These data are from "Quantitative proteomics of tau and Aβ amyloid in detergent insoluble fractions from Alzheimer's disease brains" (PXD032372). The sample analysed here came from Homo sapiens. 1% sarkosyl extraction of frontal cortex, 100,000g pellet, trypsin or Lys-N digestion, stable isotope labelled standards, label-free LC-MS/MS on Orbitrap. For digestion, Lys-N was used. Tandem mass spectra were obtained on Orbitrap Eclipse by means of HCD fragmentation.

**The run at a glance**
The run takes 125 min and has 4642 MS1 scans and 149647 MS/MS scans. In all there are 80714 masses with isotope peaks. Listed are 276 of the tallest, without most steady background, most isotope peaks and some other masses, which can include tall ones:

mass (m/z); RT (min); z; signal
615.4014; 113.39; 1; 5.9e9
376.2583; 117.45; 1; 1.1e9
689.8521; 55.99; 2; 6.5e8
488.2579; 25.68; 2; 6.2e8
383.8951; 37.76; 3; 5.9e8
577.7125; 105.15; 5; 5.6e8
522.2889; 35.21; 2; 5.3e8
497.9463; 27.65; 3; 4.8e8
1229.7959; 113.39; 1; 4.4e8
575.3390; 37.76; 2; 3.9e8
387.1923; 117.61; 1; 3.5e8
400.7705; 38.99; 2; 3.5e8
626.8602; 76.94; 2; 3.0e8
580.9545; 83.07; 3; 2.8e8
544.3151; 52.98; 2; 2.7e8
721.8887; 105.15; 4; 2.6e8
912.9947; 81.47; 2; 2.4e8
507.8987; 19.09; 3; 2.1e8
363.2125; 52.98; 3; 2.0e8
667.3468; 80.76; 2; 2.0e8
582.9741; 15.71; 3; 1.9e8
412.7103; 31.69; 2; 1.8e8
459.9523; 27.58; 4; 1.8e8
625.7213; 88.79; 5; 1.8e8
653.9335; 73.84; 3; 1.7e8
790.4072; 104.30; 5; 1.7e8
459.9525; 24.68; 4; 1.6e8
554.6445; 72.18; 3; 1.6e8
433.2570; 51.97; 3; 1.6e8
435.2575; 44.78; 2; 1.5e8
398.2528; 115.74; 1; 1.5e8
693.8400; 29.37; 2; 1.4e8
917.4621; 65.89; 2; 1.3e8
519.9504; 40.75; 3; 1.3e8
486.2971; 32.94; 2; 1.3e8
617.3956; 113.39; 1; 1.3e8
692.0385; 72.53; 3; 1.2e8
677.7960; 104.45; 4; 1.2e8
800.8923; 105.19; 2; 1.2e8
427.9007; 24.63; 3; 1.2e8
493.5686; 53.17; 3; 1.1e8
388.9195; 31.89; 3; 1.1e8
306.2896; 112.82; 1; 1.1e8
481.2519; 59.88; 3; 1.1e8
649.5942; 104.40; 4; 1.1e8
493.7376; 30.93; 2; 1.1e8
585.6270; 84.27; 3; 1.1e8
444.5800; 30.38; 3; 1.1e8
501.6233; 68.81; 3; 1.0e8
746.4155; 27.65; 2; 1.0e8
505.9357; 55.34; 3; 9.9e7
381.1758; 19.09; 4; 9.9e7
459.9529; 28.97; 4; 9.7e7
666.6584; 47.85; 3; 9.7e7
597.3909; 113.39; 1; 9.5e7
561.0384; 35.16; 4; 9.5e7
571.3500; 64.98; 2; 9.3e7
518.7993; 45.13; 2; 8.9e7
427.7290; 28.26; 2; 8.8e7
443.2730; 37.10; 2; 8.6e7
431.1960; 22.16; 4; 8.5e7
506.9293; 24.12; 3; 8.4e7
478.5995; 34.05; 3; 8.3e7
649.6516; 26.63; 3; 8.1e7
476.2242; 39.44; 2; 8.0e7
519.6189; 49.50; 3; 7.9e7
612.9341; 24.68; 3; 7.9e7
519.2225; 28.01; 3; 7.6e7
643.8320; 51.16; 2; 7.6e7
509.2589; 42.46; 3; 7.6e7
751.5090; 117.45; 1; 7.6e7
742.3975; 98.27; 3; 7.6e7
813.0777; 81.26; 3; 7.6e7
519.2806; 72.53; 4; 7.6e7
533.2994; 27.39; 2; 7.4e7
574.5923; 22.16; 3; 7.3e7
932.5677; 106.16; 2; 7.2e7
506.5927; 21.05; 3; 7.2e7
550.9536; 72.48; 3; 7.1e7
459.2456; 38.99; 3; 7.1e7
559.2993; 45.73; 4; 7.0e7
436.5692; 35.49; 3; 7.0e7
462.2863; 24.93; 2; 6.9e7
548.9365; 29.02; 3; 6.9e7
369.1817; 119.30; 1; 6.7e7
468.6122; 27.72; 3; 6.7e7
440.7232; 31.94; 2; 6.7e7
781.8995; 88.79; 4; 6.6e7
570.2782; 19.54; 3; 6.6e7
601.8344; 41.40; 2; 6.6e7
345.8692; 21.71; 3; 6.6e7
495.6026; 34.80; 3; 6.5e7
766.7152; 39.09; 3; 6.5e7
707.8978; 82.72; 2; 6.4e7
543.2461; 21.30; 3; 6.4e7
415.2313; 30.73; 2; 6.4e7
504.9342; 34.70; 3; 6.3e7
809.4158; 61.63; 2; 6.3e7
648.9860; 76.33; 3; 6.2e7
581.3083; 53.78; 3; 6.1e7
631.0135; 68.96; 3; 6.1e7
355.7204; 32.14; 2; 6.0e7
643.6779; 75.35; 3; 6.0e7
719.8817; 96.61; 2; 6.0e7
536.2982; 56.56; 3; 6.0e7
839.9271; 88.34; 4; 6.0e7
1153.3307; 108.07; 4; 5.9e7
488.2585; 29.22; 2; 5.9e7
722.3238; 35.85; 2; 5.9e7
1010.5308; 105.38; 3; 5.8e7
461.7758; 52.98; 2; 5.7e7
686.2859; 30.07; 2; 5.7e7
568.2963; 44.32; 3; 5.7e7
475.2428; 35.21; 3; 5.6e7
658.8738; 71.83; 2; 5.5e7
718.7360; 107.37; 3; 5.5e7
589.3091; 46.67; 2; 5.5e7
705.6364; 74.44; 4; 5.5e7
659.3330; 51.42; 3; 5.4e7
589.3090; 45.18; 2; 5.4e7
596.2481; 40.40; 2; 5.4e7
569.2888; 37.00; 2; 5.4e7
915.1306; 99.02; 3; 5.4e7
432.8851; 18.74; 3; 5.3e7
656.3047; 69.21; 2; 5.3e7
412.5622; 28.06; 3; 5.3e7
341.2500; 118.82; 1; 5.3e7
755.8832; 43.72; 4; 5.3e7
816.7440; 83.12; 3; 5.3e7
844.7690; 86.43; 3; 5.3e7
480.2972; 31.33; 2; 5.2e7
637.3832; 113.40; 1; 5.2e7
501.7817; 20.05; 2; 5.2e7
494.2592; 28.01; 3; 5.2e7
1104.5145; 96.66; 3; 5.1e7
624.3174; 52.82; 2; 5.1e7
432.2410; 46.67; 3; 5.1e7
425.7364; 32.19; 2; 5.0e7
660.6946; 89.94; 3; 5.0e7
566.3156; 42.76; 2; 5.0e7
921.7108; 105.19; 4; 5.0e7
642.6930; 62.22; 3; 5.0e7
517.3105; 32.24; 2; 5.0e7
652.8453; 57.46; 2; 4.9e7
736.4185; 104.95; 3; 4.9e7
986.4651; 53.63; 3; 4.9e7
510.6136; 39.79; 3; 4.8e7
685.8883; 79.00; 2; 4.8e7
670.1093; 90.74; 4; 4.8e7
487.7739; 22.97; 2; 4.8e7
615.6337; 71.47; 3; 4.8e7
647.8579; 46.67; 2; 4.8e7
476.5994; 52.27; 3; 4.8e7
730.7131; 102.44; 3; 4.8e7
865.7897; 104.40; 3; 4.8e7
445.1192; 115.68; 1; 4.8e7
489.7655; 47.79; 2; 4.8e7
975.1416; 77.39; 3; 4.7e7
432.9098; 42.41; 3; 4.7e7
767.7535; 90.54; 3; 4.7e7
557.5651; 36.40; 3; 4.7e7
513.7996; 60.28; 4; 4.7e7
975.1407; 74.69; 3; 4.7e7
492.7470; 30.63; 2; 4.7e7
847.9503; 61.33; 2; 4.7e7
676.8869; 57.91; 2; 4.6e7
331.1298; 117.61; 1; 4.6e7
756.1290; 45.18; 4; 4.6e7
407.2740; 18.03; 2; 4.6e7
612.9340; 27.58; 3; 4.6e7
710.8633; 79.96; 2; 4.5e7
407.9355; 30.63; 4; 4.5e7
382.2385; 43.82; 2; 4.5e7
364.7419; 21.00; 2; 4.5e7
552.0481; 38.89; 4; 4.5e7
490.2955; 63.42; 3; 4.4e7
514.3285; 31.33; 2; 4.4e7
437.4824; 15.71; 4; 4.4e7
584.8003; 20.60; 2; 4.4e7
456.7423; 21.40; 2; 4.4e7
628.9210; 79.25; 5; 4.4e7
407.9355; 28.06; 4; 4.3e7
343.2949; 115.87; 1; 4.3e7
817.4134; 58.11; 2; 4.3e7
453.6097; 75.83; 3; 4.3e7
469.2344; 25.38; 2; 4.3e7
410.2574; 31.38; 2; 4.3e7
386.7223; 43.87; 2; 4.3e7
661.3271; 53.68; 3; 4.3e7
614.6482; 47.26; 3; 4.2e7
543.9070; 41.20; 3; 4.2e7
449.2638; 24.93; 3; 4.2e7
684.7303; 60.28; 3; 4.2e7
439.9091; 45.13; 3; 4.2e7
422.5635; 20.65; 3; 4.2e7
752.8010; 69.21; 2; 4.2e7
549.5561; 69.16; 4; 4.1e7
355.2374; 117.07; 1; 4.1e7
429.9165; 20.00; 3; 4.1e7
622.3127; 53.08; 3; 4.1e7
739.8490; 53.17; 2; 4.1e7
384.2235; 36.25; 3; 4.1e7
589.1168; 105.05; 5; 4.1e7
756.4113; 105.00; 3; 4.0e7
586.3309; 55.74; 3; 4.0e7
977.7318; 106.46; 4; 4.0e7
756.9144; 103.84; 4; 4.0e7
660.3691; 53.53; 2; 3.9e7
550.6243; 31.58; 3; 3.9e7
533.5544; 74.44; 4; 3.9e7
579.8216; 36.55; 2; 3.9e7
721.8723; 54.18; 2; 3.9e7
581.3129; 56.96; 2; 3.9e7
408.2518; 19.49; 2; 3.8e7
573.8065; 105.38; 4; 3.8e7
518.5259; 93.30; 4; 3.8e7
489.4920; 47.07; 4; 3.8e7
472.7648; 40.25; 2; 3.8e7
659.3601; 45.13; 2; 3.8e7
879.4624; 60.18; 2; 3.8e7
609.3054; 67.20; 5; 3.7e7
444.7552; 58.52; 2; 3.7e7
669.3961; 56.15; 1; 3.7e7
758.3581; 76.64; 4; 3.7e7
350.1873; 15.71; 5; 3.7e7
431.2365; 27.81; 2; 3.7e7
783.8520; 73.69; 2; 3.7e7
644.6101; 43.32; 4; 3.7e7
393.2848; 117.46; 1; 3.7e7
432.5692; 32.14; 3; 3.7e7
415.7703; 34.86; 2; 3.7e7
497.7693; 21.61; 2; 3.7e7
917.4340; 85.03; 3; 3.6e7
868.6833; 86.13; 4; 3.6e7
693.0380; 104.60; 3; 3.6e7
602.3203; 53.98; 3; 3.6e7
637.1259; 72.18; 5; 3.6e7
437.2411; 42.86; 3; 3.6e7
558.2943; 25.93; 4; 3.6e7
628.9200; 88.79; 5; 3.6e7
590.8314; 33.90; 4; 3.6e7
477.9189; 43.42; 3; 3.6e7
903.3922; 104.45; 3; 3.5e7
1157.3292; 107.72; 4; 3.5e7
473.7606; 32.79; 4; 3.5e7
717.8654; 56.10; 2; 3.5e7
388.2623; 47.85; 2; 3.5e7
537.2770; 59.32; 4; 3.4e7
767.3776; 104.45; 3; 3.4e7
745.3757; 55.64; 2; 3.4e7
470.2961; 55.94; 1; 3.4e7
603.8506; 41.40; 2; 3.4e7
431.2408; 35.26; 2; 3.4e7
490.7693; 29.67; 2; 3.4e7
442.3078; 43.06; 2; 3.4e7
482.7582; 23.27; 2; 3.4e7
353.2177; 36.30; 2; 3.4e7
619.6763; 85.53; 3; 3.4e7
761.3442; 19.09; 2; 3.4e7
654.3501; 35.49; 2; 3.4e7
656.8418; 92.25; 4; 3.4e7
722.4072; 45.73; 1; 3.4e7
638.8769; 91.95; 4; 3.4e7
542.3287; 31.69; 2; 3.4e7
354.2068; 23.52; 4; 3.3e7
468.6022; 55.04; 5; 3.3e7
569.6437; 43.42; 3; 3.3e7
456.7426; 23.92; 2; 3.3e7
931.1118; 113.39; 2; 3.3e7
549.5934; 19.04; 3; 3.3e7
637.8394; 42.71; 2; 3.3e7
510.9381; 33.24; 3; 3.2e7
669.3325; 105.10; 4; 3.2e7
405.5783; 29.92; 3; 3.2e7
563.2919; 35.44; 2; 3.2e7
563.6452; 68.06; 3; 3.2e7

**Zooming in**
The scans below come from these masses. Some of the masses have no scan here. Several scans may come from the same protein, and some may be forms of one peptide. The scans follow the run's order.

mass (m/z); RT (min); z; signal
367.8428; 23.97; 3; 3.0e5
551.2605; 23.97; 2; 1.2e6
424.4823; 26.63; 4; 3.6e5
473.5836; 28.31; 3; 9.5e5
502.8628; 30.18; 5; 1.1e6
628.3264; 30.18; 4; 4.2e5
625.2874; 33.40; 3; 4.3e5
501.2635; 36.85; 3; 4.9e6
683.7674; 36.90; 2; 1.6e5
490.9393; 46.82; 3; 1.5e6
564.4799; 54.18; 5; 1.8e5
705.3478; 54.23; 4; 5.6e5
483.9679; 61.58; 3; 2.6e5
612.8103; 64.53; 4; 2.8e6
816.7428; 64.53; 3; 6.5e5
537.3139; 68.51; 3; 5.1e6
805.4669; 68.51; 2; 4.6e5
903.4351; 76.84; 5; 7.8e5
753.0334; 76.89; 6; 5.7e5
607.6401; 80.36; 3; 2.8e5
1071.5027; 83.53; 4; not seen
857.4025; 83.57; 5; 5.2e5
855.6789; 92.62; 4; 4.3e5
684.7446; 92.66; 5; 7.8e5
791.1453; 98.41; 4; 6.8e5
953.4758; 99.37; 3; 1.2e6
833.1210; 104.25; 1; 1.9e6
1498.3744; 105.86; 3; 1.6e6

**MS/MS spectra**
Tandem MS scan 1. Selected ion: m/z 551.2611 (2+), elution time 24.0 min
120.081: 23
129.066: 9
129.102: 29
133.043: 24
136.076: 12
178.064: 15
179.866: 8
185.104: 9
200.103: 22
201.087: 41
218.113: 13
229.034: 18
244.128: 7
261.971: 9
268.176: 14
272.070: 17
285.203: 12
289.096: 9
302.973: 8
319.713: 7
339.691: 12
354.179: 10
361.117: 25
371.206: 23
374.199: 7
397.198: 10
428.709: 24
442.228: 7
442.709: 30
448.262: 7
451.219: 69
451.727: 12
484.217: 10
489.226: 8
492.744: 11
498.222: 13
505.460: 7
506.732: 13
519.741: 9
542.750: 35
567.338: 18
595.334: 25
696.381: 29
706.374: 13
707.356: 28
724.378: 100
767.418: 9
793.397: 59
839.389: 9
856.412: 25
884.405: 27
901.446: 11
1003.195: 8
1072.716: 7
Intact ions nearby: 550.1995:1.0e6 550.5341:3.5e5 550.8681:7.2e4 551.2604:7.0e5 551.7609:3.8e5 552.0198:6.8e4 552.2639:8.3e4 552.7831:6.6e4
Interpretation: KRYFEC[Carbamidomethyl]QA
P(correct): 99%
Protein: Tubulin-folding cofactor B (TBCB, Q99426)
Peaks accounted for:
120.081: imm F
133.043: imm C(cam)
136.076: imm Y
200.103: y2-H2O+
201.087: y2-NH3+
218.113: y2+
268.176: b2-NH3+
285.203: b2+
289.096: internal C[Carbamidomethyl]Q
354.179: b5-NH3++
361.117: y3-NH3+
442.709: b6++
448.262: b3+
498.222: b7-NH3++
506.732: b7++
542.750: prec-NH3++
567.338: a4+
595.334: b4+
696.381: a5+
706.374: b5-H2O+
707.356: b5-NH3+
724.378: b5+
856.412: a6+
884.405: b6+

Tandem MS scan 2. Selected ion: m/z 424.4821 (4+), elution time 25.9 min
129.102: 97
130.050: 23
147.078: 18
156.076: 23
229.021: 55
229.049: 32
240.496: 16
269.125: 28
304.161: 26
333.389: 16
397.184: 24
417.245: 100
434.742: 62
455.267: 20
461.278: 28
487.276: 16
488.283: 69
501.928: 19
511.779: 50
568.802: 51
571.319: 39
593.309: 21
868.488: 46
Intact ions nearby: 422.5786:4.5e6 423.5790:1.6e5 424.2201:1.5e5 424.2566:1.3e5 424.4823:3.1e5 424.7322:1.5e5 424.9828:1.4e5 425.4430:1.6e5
Interpretation: KFARHVEPGNAAIRE
P(correct): 90%
Protein: Hydroxyacylglutathione hydrolase, mitochondrial (HAGH, Q16775)
Peaks accounted for:
130.050: y1-H2O+
269.125: internal PGN
304.161: y2+
417.245: y3+
434.742: b7++
488.283: y4+
511.779: b9++
568.802: b10++

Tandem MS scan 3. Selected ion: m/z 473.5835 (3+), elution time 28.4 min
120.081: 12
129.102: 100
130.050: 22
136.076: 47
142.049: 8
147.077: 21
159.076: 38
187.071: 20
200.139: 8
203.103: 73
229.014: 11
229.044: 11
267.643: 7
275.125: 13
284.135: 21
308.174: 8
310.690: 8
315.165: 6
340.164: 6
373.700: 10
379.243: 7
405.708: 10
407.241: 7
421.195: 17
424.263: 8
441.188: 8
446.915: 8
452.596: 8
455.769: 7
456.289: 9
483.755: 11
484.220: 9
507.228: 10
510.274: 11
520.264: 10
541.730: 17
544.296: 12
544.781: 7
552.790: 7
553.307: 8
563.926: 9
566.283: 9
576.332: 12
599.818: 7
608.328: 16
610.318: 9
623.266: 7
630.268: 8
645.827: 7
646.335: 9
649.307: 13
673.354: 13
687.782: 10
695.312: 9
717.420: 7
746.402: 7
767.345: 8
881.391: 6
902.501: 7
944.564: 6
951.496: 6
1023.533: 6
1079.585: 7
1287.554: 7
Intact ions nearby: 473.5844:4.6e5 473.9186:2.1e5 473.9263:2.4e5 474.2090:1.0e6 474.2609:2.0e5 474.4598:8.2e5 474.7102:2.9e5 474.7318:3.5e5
Interpretation: KAN[Deamidated]GTTVHVGIHPS
P(correct): 99%
Protein: Ribosomal protein uL24-like (RPL26L1, Q9UNX3) (or a close relative)
Peaks accounted for:
200.139: b2+
203.103: y2+
308.174: internal GIH
315.165: b3+
340.164: y3+
373.700: y7++
405.708: b8++
407.241: internal HVGI
483.755: b10++
510.274: y5+
552.790: y11++
599.818: b12-H2O++
610.318: y12++
645.827: y13++
646.335: y13++ isotope
673.354: b7+
746.402: y7+
1079.585: b11+

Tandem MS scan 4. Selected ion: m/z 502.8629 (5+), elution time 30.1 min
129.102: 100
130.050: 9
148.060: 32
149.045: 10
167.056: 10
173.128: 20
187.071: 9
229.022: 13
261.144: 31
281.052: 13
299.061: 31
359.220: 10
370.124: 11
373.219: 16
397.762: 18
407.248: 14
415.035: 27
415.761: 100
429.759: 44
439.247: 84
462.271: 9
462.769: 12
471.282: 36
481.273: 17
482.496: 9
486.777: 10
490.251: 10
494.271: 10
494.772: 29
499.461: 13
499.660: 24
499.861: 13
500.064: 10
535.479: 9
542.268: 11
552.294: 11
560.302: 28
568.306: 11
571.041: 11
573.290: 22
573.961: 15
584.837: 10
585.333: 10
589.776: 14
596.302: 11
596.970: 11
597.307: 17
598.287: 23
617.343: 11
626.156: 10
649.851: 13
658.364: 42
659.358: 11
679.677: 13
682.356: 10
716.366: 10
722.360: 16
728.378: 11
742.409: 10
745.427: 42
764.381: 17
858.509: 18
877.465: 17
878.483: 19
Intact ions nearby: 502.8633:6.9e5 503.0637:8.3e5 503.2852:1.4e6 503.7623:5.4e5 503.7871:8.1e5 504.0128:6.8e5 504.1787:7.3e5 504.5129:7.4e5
Interpretation: KTVQQHAGETDPVTTMRAVRRE
P(correct): 90%
Protein: Hydroxyacylglutathione hydrolase, mitochondrial (HAGH, Q16775)
Peaks accounted for:
130.050: y1-H2O+
148.060: y1+
439.247: y11+++
490.251: b9++
499.461: prec-NH3^5
499.660: prec-NH3^5 isotope
499.861: prec-NH3^5 2nd isotope
500.064: prec-NH3^5 3rd isotope
560.302: y9++
568.306: b5-NH3+
573.290: y15+++
585.333: b5+
589.776: b11-NH3++
596.970: y16+++
597.307: y16+++ isotope
598.287: b11++
649.851: y11-NH3++
658.364: y11++

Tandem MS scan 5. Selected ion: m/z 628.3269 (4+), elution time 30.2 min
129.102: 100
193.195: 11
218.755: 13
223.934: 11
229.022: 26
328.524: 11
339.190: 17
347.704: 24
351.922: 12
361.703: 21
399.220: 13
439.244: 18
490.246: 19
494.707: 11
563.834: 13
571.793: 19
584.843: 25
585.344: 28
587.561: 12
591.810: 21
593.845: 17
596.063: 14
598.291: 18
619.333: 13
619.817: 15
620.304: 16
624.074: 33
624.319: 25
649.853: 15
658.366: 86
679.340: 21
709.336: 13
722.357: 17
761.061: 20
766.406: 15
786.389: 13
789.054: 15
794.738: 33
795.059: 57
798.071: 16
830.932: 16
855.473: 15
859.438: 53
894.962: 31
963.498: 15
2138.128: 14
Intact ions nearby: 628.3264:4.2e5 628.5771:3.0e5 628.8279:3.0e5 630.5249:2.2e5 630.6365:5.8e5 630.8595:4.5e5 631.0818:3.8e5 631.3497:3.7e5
The same neutral mass as scan 4, at another charge and at about the same time. The peaks in common include that scan's b5+, b9++, b11++, y11++ and y11+++.
Interpretation: KTVQQHAGETDPVTTMRAVRRE
P(correct): 90%
Protein: Hydroxyacylglutathione hydrolase, mitochondrial (HAGH, Q16775)
Peaks accounted for:
361.703: b6++
439.244: y11+++
490.246: b9++
585.344: b5+
598.291: b11++
624.074: prec-NH3++++
624.319: prec-NH3++++ isotope
649.853: y11-NH3++
658.366: y11++
761.061: y20+++
766.406: y13++
794.738: y21+++
830.932: y14++
859.438: y15++
894.962: y16++
963.498: y17++

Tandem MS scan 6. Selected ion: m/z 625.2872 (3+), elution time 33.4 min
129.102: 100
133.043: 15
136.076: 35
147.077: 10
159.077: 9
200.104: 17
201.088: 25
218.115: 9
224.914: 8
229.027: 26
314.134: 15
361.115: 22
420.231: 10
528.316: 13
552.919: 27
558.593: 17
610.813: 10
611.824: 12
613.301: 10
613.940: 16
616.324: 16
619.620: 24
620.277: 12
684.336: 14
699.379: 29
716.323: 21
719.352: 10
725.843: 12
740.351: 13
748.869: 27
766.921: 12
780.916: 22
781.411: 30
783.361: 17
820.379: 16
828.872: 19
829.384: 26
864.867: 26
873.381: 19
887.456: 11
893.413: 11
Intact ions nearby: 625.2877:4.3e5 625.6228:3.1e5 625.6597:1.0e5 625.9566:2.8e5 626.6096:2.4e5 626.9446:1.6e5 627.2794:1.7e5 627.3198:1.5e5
Interpretation: KNDGSVN[Deamidated]GKRYFEC[Carbamidomethyl]QA
P(correct): 80%
Runners-up: KN[Deamidated]DGSVNGKRYFEC[Carbamidomethyl]QA (10%)
Protein: Tubulin-folding cofactor B (TBCB, Q99426)
Peaks accounted for under the best match:
133.043: imm C(cam)
136.076: imm Y
200.104: y2-H2O+
201.088: y2-NH3+
218.115: y2+
361.115: y3-NH3+
610.813: b11++
619.620: prec-NH3+++
684.336: b12++
716.323: b7+
740.351: b13-NH3++
748.869: b13++
828.872: b14++
864.867: y15-NH3++
873.381: y15++

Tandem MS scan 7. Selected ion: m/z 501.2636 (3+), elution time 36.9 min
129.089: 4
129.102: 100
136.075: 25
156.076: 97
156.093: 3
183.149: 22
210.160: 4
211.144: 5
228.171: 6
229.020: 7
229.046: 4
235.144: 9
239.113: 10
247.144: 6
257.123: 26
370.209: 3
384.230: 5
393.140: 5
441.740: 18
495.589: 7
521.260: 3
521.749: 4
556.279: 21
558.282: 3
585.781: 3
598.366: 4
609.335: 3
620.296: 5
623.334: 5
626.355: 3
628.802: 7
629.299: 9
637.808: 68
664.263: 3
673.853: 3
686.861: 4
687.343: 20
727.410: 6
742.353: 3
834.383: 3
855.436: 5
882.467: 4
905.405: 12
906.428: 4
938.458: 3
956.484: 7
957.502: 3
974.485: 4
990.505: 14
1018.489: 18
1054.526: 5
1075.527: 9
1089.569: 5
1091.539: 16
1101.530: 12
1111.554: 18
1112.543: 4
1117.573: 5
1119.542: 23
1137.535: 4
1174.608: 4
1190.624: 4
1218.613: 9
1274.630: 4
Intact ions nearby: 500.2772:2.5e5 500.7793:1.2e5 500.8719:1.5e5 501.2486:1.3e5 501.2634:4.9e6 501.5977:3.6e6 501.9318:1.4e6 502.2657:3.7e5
Interpretation: KVYGGDDRIGALTH
P(correct): 99%
Protein: Hydroxyacylglutathione hydrolase, mitochondrial (HAGH, Q16775)
Peaks accounted for:
136.075: imm Y
156.076: y1+
210.160: b2-H2O+
211.144: b2-NH3+
228.171: b2+
239.113: y2-H2O+
257.123: y2+
370.209: y3+
384.230: y7++
393.140: internal YGGD
441.740: y8++
495.589: prec-NH3+++
556.279: y11++
558.282: b11-NH3++
620.296: b6+
623.334: b12++
628.802: y12-H2O++
629.299: y12-NH3++
637.808: y12++
673.853: b13++
687.343: y13++
882.467: y8+
1054.526: y10+
1111.554: y11+
1274.630: y12+

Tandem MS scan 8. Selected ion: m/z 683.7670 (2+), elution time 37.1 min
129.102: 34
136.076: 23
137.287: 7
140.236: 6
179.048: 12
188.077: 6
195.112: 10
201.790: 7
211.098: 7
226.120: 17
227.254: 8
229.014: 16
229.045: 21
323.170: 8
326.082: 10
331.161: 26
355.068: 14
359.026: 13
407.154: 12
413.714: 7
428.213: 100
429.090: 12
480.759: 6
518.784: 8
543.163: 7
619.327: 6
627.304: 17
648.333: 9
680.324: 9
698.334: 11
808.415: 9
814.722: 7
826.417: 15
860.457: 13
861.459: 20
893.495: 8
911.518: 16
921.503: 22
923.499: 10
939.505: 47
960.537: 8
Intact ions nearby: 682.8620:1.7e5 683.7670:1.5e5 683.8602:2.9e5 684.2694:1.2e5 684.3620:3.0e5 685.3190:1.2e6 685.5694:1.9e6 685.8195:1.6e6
Interpretation: KFYEGTADEM[Oxidation]C[Carbamidomethyl]
P(correct): 60%
Runners-up: something else (40%)
Protein: Hydroxyacylglutathione hydrolase, mitochondrial (HAGH, Q16775), if the peptide is right
Peaks accounted for:
136.076: imm Y
179.048: y1+
326.082: y2+

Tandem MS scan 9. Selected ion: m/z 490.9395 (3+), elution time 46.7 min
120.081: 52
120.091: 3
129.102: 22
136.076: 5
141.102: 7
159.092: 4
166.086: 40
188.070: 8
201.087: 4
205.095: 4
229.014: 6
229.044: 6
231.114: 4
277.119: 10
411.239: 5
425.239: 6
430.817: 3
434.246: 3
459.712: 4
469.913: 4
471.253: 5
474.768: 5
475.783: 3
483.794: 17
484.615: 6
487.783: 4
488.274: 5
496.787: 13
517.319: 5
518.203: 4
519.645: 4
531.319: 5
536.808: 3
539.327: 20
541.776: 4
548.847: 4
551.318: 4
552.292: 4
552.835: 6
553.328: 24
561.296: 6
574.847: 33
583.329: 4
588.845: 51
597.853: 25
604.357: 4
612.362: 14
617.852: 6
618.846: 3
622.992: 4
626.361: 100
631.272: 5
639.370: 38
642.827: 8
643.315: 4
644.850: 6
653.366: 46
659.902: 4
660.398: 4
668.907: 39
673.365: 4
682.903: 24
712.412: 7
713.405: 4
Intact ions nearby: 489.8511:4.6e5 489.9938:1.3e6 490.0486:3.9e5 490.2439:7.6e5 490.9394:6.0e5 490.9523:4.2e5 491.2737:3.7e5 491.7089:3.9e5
Interpretation: KRYSRSLTIAEF
P(correct): 90%
Protein: Tubulin-folding cofactor B (TBCB, Q99426)
Peaks accounted for:
120.081: imm F
136.076: imm Y
166.086: y1+
277.119: y2-H2O+
487.783: b8-H2O++
488.274: b8-NH3++
496.787: b8++
553.328: b9++
588.845: b10++
644.850: b11-NH3++
653.366: b11++

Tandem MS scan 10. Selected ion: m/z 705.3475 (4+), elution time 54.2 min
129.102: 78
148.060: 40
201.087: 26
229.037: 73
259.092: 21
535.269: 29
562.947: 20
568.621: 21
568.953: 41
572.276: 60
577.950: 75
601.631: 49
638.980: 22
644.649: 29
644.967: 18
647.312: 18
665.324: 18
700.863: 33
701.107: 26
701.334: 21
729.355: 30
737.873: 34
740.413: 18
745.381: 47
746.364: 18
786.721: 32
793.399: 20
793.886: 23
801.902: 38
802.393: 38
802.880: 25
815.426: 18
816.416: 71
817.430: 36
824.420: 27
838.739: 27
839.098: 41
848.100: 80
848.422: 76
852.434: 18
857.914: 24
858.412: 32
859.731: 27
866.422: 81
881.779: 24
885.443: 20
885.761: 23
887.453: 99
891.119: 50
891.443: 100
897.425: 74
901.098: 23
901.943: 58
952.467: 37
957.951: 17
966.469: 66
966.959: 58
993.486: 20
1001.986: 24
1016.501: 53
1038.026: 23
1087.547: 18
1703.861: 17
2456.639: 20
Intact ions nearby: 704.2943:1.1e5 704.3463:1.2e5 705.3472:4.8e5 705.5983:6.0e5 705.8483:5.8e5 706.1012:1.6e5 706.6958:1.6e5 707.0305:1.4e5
Interpretation: KLGRYNEEERAQQEAEAAQRLAEE
P(correct): 99%
Protein: Tubulin-folding cofactor B (TBCB, Q99426)
Peaks accounted for:
148.060: y1+
201.087: internal EA
259.092: y2-H2O+
535.269: y10-H2O++
577.950: b14+++
601.631: b15+++
644.649: b16+++
665.324: b11-NH3++
729.355: b12-NH3++
737.873: b12++
745.381: y6+
786.721: b20+++
793.399: b13-NH3++
801.902: b13++
816.416: y7+
824.420: b21+++
848.100: b22+++
857.914: b14-NH3++
858.412: b14-NH3++ isotope
859.731: y22+++
866.422: b14++
887.453: y8+
891.119: b23+++
897.425: y23+++
901.943: b15++
957.951: b16-NH3++
966.469: b16++
993.486: b17-NH3++
1001.986: b17++
1016.501: y9+
1087.547: y10+

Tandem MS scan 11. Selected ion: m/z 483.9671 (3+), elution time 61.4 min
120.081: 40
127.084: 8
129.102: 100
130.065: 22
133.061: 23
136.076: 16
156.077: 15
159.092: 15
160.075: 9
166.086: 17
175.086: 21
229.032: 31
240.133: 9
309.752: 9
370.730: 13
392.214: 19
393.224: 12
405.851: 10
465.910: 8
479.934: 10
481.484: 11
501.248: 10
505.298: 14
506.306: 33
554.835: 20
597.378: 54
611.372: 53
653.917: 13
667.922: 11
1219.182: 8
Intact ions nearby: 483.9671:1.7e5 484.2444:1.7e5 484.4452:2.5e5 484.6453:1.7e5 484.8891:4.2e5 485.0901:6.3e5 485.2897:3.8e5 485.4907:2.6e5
Interpretation: KRRLADLTGPIIP
P(correct): 90%
Protein: Tropomodulin-1 (TMOD1, P28289)
Peaks accounted for:
370.730: b6++
506.306: b9++
554.835: b10++
611.372: b11++
667.922: b12++

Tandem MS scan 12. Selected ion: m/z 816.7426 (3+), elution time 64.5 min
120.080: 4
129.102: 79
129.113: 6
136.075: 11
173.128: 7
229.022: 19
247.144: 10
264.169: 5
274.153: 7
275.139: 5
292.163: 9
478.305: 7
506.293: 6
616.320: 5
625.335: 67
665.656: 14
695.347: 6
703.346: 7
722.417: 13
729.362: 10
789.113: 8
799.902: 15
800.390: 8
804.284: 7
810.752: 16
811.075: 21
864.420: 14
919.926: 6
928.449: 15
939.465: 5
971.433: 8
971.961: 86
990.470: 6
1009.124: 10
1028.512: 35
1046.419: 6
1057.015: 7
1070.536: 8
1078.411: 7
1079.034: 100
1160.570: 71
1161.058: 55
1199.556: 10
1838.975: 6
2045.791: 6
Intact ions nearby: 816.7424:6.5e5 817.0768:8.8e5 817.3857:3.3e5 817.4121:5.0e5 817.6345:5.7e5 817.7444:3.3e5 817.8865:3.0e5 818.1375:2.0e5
Interpretation: KYTISQEAYDQRQDTVRSFL
P(correct): 90%
Protein: Tubulin-folding cofactor B (TBCB, Q99426)
Peaks accounted for:
120.080: imm F
129.113: imm R
136.075: imm Y
264.169: a2+
274.153: b2-H2O+
275.139: b2-NH3+
292.163: b2+
478.305: a4+
506.293: b4+
616.320: y10-H2O++
625.335: y10++
722.417: y6+
799.902: y13++
810.752: prec-H2O+++
811.075: prec-NH3+++
864.420: y14++
919.926: y15-NH3++
928.449: y15++
971.961: y16++
1028.512: y17++
1070.536: y18-NH3++
1079.034: y18++
1160.570: y19++
1199.556: b10+

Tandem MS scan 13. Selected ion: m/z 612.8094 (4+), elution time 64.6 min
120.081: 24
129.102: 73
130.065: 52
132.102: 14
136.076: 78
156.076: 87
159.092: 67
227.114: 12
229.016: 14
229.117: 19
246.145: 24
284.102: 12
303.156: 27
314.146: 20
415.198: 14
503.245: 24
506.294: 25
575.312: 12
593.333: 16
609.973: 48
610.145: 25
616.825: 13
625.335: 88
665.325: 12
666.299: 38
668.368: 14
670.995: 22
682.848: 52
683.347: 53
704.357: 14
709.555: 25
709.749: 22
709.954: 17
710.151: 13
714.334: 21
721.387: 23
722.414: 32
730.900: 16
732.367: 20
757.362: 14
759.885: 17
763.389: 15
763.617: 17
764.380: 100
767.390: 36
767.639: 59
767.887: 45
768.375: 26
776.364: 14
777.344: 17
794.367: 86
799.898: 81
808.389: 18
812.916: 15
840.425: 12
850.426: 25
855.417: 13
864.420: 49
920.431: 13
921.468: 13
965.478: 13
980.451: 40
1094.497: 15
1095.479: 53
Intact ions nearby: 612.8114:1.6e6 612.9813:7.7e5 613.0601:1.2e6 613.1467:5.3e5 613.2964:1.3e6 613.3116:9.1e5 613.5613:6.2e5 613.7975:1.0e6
The same neutral mass as scan 12, at another charge and at about the same time. Recurring here: scan 12's b4+, y6+, y10++, y13++ and y14++.
Interpretation: KYTISQEAYDQRQDTVRSFL
P(correct): 90%
Protein: Tubulin-folding cofactor B (TBCB, Q99426)
Peaks accounted for:
120.081: imm F
132.102: y1+
136.076: imm Y
506.294: b4+
575.312: b5-H2O+
593.333: b5+
616.825: y10-NH3++
625.335: y10++
682.848: y11++
683.347: y11++ isotope
704.357: b6-NH3+
721.387: b6+
722.414: y6+
764.380: y12++
799.898: y13++
850.426: b7+
855.417: y14-H2O++
864.420: y14++
921.468: b8+

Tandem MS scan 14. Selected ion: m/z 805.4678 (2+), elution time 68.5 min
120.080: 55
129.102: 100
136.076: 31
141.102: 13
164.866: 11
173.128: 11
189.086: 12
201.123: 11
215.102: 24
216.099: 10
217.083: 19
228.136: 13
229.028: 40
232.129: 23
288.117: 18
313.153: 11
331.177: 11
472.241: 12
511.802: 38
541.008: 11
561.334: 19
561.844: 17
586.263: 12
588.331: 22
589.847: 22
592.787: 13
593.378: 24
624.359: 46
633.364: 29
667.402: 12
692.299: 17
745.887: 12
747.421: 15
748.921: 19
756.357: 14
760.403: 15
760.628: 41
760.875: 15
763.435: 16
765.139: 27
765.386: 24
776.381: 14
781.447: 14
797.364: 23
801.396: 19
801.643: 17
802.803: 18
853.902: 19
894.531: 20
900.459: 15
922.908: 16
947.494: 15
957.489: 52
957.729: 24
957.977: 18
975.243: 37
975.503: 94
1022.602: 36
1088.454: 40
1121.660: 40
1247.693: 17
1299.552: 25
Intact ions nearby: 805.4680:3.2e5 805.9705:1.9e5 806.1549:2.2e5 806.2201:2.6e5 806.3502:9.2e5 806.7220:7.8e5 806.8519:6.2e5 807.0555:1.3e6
Interpretation: KITHLSTLQVGSLNV
P(correct): 99%
Protein: Hydroxyacylglutathione hydrolase, mitochondrial (HAGH, Q16775)
Peaks accounted for:
215.102: y2-NH3+
232.129: y2+
472.241: y5-NH3+
511.802: b9++
561.334: b10++
588.331: y6+
589.847: b11++
593.378: b5+
624.359: b12-H2O++
633.364: b12++
763.435: b7-H2O+
781.447: b7+
894.531: b8+
1022.602: b9+
1121.660: b10+
1247.693: b12-H2O+

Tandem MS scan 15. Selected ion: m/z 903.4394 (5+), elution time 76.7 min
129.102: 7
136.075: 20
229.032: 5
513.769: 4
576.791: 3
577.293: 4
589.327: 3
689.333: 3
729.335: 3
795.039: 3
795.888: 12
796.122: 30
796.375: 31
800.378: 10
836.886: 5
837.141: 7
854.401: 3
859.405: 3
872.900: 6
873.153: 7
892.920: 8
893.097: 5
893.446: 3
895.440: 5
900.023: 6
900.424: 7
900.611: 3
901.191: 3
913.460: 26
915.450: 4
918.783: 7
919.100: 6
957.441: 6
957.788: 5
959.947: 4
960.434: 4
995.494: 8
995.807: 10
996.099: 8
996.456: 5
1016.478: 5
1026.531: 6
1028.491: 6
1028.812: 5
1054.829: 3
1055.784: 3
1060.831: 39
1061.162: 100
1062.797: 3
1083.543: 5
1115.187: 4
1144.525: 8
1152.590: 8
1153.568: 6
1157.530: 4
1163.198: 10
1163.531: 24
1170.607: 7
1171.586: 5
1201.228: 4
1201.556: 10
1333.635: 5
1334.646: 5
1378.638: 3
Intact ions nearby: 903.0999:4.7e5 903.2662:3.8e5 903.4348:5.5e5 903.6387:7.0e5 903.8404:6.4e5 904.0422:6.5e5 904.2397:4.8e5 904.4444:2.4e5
Interpretation: KLDQEDALLGSYPVDDGC[Carbamidomethyl]RIHVIDHSGARLGEYEDVSRVE
P(correct): 90%
Protein: Tubulin-folding cofactor B (TBCB, Q99426)
Peaks accounted for:
136.075: imm Y
513.769: b9++
576.791: b11-H2O++
577.293: b11-NH3++
589.327: y5+
729.335: b6+
795.039: b21+++
800.378: b7+
893.446: y16-H2O++
895.440: b8-H2O+
900.023: prec-NH3^5
900.424: b17-NH3++
913.460: b8+
918.783: y24+++
959.947: y17++
996.456: y8+
1016.478: y18++
1026.531: b9+
1028.491: y27+++
1060.831: y28+++
1061.162: y28+++ isotope
1083.543: b10+
1115.187: y29+++
1152.590: b11-H2O+
1153.568: b11-NH3+
1163.198: y31+++
1163.531: y31+++ isotope
1170.607: b11+
1333.635: b12+
1334.646: b12+ isotope

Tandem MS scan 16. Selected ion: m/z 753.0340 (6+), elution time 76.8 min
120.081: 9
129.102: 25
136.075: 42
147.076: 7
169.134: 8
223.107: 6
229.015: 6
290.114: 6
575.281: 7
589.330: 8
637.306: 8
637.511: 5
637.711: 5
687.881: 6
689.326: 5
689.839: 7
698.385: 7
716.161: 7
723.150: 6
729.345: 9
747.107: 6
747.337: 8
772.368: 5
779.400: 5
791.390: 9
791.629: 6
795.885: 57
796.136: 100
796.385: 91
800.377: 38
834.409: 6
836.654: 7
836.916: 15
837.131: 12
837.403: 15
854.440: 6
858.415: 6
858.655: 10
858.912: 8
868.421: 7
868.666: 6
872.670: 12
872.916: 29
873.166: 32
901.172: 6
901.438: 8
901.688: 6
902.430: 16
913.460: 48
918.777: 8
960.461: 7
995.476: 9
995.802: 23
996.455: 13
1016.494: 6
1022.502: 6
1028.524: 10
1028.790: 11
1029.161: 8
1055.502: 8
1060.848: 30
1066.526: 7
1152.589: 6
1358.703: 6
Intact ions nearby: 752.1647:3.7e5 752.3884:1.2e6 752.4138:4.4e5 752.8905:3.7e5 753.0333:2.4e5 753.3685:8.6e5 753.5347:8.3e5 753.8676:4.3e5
Same neutral mass as scan 15, in a different charge state and at about the same time. Shared peaks include that scan's b6+, b7+, b8+, y5+, y8+, y18++, y24+++ and y28+++.
Interpretation: KLDQEDALLGSYPVDDGC[Carbamidomethyl]RIHVIDHSGARLGEYEDVSRVE
P(correct): 90%
Protein: Tubulin-folding cofactor B (TBCB, Q99426)
Peaks accounted for:
136.075: imm Y
589.330: y5+
729.345: b6+
800.377: b7+
902.430: y16++
913.460: b8+
918.777: y24+++
995.476: y26+++
995.802: y26+++ isotope
996.455: y8+
1016.494: y18++
1060.848: y28+++
1066.526: b10-NH3+
1152.589: b11-H2O+

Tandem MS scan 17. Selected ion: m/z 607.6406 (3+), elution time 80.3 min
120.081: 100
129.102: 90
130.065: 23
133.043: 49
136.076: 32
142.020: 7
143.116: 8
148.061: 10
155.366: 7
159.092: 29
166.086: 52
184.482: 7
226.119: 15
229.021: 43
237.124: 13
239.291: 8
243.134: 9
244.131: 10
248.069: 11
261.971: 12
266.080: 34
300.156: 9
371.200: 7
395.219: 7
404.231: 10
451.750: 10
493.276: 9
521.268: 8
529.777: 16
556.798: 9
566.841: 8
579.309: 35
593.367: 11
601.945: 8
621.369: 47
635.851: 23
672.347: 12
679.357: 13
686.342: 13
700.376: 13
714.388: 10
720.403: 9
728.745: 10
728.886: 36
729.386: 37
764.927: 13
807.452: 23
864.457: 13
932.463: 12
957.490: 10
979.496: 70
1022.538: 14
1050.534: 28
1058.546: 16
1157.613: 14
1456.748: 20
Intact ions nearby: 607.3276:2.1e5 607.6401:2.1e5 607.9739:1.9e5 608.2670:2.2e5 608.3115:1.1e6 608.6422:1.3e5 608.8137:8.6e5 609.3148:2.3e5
Interpretation: KDSETRLVEVLEGVC[Carbamidomethyl]S
P(correct): 99%
Protein: Protein disulfide isomerase CRELD1 (CRELD1, Q96HD1)
Peaks accounted for:
133.043: imm C(cam)
166.086: b3++
226.119: b2-H2O+
244.131: b2+
248.069: y2-H2O+
266.080: y2+
300.156: internal LEG
521.268: b9-NH3++
529.777: b9++
579.309: b10++
635.851: b11++
672.347: y12-H2O++
700.376: b12++
728.886: b13++
729.386: b13++ isotope
1058.546: b9+
1157.613: b10+
1456.748: b13+

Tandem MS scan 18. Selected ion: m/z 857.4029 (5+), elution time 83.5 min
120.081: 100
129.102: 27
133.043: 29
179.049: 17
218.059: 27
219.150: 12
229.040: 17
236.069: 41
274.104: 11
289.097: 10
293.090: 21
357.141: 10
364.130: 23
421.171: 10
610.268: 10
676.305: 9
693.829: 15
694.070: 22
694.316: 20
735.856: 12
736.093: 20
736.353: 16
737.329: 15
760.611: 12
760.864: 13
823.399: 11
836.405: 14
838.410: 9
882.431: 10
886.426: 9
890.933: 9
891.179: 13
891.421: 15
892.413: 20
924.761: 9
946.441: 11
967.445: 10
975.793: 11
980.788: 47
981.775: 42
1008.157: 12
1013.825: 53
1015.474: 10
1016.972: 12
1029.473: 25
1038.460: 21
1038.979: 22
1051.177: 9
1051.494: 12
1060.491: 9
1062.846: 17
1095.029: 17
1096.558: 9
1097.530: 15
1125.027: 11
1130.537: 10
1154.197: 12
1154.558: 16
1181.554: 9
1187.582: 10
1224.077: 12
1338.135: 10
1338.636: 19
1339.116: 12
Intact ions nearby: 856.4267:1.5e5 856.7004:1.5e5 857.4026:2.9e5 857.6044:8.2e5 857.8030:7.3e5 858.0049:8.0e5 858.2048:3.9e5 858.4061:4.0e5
Interpretation: KC[Carbamidomethyl]LATPC[Carbamidomethyl]HTSGHIC[Carbamidomethyl]YFVSKPGGSEPPAVFTGDTLFVAGC[Carbamidomethyl]G
P(correct): 90%
Protein: Hydroxyacylglutathione hydrolase, mitochondrial (HAGH, Q16775)
Peaks accounted for:
120.081: imm F
133.043: imm C(cam)
218.059: y2-H2O+
236.069: y2+
274.104: internal GSE
289.097: internal AGC[Carbamidomethyl]
293.090: y3+
364.130: y4+
421.171: internal FTGD
610.268: y6+
892.413: b24+++
924.761: b25+++
967.445: b16++
980.788: b27+++
1013.825: b28+++
1016.972: b17++
1051.494: b9-H2O+
1060.491: b18++
1062.846: b29+++
1338.135: b24++
1338.636: b24++ isotope

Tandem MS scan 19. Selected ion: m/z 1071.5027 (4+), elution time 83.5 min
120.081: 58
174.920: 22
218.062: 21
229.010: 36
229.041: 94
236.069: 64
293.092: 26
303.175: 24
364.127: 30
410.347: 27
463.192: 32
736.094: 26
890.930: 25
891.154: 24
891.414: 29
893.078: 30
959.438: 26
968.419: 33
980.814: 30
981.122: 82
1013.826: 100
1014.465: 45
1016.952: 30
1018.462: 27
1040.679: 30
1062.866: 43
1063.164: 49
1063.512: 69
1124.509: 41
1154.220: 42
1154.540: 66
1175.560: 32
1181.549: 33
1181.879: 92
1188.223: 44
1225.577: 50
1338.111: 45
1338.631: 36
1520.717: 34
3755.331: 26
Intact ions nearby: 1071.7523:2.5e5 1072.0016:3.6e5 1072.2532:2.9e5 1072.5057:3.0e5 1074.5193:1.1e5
Same neutral mass as scan 18, at another charge and at about the same time. The peaks in common include that scan's b17++, b24++, b28+++, y2+, y3+ and y4+.
Interpretation: KC[Carbamidomethyl]LATPC[Carbamidomethyl]HTSGHIC[Carbamidomethyl]YFVSKPGGSEPPAVFTGDTLFVAGC[Carbamidomethyl]G
P(correct): 60%
Runners-up: something else (40%)
Protein: Hydroxyacylglutathione hydrolase, mitochondrial (HAGH, Q16775), if the peptide is right
Peaks accounted for:
120.081: imm F
236.069: y2+
293.092: y3+
364.127: y4+
463.192: y5+
1013.826: b28+++
1016.952: b17++
1124.509: b19++
1175.560: y24++
1338.111: b24++

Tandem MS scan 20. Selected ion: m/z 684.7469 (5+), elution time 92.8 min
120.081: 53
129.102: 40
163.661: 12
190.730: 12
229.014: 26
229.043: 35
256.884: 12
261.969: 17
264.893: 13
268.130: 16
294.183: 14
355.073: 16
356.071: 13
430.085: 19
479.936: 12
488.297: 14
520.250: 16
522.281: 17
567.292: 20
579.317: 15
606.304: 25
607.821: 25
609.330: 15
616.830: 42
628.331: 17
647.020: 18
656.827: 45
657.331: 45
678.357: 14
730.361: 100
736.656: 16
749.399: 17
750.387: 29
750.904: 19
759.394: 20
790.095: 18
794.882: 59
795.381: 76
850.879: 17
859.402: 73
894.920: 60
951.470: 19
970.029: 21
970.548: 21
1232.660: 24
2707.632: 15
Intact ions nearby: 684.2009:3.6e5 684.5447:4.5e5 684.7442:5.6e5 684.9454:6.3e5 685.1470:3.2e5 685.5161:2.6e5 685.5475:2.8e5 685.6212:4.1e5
Interpretation: KEKYSIGEPTVPSTLAEEFTYNPFMRVRE as its M+1 isotope
P(correct): 90%
Protein: Hydroxyacylglutathione hydrolase, mitochondrial (HAGH, Q16775)
Peaks accounted for:
120.081: imm F
567.292: b10++
606.304: y9++
607.821: b11-H2O++
616.830: b11++
656.827: y10++
657.331: y10++ isotope
730.361: y11++
750.387: b14-H2O++
759.394: b14++
794.882: y12++
795.381: y12++ isotope
850.879: y13-NH3++
859.402: y13++
894.920: y14++
951.470: y15++
1232.660: b11+

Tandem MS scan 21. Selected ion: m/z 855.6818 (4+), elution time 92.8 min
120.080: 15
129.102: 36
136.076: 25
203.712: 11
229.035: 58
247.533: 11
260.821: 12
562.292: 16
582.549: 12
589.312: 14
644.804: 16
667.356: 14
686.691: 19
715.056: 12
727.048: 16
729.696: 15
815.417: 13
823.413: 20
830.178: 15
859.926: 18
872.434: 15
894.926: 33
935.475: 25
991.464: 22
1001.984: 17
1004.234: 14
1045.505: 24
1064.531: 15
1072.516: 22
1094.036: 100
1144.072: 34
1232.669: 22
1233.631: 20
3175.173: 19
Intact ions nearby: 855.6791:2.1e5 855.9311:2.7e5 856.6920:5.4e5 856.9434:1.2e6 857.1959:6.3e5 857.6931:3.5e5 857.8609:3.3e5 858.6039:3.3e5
Interpretation: KEKYSIGEPTVPSTLAEEFTYNPFMRVRE as its M+1 isotope
P(correct): 60%
Runners-up: something else (40%)
Protein: Hydroxyacylglutathione hydrolase, mitochondrial (HAGH, Q16775), if the peptide is right
Peaks accounted for:
120.080: imm F
136.076: imm Y
729.696: y18+++
823.413: y28++++
894.926: y14++
935.475: b8+
1001.984: y16++
1045.505: y17++
1094.036: y18++
1232.669: b11+
1233.631: y21-H2O++

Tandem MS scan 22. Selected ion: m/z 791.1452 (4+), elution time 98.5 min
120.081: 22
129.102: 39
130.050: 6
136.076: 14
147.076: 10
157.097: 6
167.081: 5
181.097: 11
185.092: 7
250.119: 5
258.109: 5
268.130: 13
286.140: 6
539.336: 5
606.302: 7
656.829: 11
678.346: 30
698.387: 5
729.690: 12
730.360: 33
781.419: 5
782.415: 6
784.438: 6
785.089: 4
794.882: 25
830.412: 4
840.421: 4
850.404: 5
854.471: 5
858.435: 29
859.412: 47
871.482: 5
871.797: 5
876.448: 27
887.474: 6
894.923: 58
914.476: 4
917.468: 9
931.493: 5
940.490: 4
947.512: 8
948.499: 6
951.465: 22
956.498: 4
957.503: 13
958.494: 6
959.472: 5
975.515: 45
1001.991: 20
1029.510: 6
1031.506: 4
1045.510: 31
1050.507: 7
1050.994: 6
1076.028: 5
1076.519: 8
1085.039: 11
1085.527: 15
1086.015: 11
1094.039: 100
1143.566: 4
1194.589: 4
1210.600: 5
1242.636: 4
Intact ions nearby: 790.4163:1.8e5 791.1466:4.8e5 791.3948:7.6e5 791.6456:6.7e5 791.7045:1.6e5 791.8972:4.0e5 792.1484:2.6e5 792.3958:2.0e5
Interpretation: KYSIGEPTVPSTLAEEFTYNPFMRVRE
P(correct): 90%
Protein: Hydroxyacylglutathione hydrolase, mitochondrial (HAGH, Q16775)
Peaks accounted for:
120.081: imm F
130.050: y1-H2O+
136.076: imm Y
157.097: internal PS-CO
167.081: internal PS-H2O
181.097: b3-H2O++
185.092: internal PS
268.130: internal PST-H2O
286.140: internal PST
606.302: y9++
656.829: y10++
678.346: b6+
729.690: y18+++
730.360: y11++
794.882: y12++
850.404: y13-H2O++
858.435: b8-H2O+
859.412: y13++
876.448: b8+
894.923: y14++
917.468: y7-NH3+
951.465: y15++
957.503: b9-H2O+
958.494: b9-NH3+
975.515: b9+
1001.991: y16++
1031.506: y8-NH3+
1045.510: y17++
1085.039: y18-H2O++
1085.527: y18-NH3++
1094.039: y18++
1143.566: y19++

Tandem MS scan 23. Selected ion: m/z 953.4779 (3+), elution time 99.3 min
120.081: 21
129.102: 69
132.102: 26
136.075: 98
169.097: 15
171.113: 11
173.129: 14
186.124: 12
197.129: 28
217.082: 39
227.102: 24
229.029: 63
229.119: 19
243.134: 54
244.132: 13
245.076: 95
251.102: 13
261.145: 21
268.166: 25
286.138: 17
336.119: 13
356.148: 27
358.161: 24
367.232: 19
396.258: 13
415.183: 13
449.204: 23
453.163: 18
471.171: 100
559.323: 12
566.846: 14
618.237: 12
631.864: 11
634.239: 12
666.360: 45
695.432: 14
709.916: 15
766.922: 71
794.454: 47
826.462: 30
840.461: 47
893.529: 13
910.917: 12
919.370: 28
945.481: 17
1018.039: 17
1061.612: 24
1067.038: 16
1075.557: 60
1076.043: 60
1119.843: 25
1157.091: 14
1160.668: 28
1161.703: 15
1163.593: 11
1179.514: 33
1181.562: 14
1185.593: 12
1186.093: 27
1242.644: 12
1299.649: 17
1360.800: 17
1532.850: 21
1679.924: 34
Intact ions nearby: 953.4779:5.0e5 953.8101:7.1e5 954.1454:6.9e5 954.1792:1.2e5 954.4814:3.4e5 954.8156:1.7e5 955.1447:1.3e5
Interpretation: KYGAFVKPAVVTVGDFPEEDYGLDEI
P(correct): 99%
Protein: Tubulin-folding cofactor B (TBCB, Q99426)
Peaks accounted for:
120.081: imm F
132.102: y1+
136.075: imm Y
169.097: internal PA
171.113: internal AV
217.082: internal ED-CO
227.102: internal PE
229.119: internal LD
243.134: y2-H2O+
245.076: internal ED
261.145: y2+
268.166: internal PAV
286.138: internal GLD
336.119: internal DYG
356.148: internal PEE
358.161: y3-H2O+
367.232: internal PAVV
415.183: internal GLDE
449.204: internal DYGL
471.171: internal PEED
634.239: internal PEEDY
666.360: b6+
766.922: b15++
794.454: b7+
840.461: b16++
1018.039: b19++
1061.612: b10+
1067.038: b20-NH3++
1075.557: b20++
1157.091: b21++
1160.668: b11+
1179.514: y10+
1185.593: b22++
1186.093: b22++ isotope
1299.649: b24++
1360.800: b13+
1532.850: b15+
1679.924: b16+

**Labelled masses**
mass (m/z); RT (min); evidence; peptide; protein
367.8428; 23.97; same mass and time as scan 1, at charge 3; KRYFEC[Carbamidomethyl]QA; TBCB
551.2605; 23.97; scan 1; KRYFEC[Carbamidomethyl]QA; TBCB
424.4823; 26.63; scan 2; KFARHVEPGNAAIRE; HAGH
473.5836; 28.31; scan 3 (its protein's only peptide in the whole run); KAN[Deamidated]GTTVHVGIHPS; RPL26L1 (or a close relative) (rests on one peptide)
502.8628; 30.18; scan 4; KTVQQHAGETDPVTTMRAVRRE; HAGH
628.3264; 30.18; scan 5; KTVQQHAGETDPVTTMRAVRRE; HAGH
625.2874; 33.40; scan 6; KNDGSVN[Deamidated]GKRYFEC[Carbamidomethyl]QA (site uncertain); TBCB
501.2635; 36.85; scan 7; KVYGGDDRIGALTH; HAGH
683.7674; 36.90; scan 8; KFYEGTADEM[Oxidation]C[Carbamidomethyl] (uncertain); HAGH, if the peptide is right
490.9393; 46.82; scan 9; KRYSRSLTIAEF; TBCB
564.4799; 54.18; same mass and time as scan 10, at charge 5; KLGRYNEEERAQQEAEAAQRLAEE; TBCB
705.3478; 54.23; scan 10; KLGRYNEEERAQQEAEAAQRLAEE; TBCB
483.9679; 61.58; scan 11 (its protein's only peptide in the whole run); KRRLADLTGPIIP; TMOD1 (rests on one peptide)
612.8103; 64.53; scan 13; KYTISQEAYDQRQDTVRSFL; TBCB
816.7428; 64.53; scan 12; KYTISQEAYDQRQDTVRSFL; TBCB
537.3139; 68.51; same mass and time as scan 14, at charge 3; KITHLSTLQVGSLNV; HAGH
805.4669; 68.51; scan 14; KITHLSTLQVGSLNV; HAGH
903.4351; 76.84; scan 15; KLDQEDALLGSYPVDDGC[Carbamidomethyl]RIHVIDHSGARLGEYEDVSRVE; TBCB
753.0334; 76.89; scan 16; KLDQEDALLGSYPVDDGC[Carbamidomethyl]RIHVIDHSGARLGEYEDVSRVE; TBCB
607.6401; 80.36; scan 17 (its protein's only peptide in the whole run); KDSETRLVEVLEGVC[Carbamidomethyl]S; CRELD1 (rests on one peptide)
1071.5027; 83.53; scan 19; KC[Carbamidomethyl]LATPC[Carbamidomethyl]HTSGHIC[Carbamidomethyl]YFVSKPGGSEPPAVFTGDTLFVAGC[Carbamidomethyl]G (uncertain); HAGH, if the peptide is right
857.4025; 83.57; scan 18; KC[Carbamidomethyl]LATPC[Carbamidomethyl]HTSGHIC[Carbamidomethyl]YFVSKPGGSEPPAVFTGDTLFVAGC[Carbamidomethyl]G; HAGH
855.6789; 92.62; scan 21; KEKYSIGEPTVPSTLAEEFTYNPFMRVRE as its M+1 isotope (uncertain); HAGH, if the peptide is right
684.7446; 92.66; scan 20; KEKYSIGEPTVPSTLAEEFTYNPFMRVRE as its M+1 isotope; HAGH
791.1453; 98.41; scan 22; KYSIGEPTVPSTLAEEFTYNPFMRVRE; HAGH
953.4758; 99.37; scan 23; KYGAFVKPAVVTVGDFPEEDYGLDEI; TBCB
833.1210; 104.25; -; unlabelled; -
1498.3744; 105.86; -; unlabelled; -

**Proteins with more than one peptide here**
- Scans 1, 6, 9, 10, 12, 13, 15, 16 and 23: 7 peptides of Tubulin-folding cofactor B (TBCB, Q99426). These scans cover residues 26-37, 66-125, 129-152 and 203-244 of its 244 residues.
- Scans 2, 4, 5, 7, 14, 18, 20 and 22: 7 peptides of Hydroxyacylglutathione hydrolase, mitochondrial (HAGH, Q16775). These scans cover residues 122-190, 229-243 and 249-299 of its 308 residues. Scans 8, 19 and 21 may belong here too.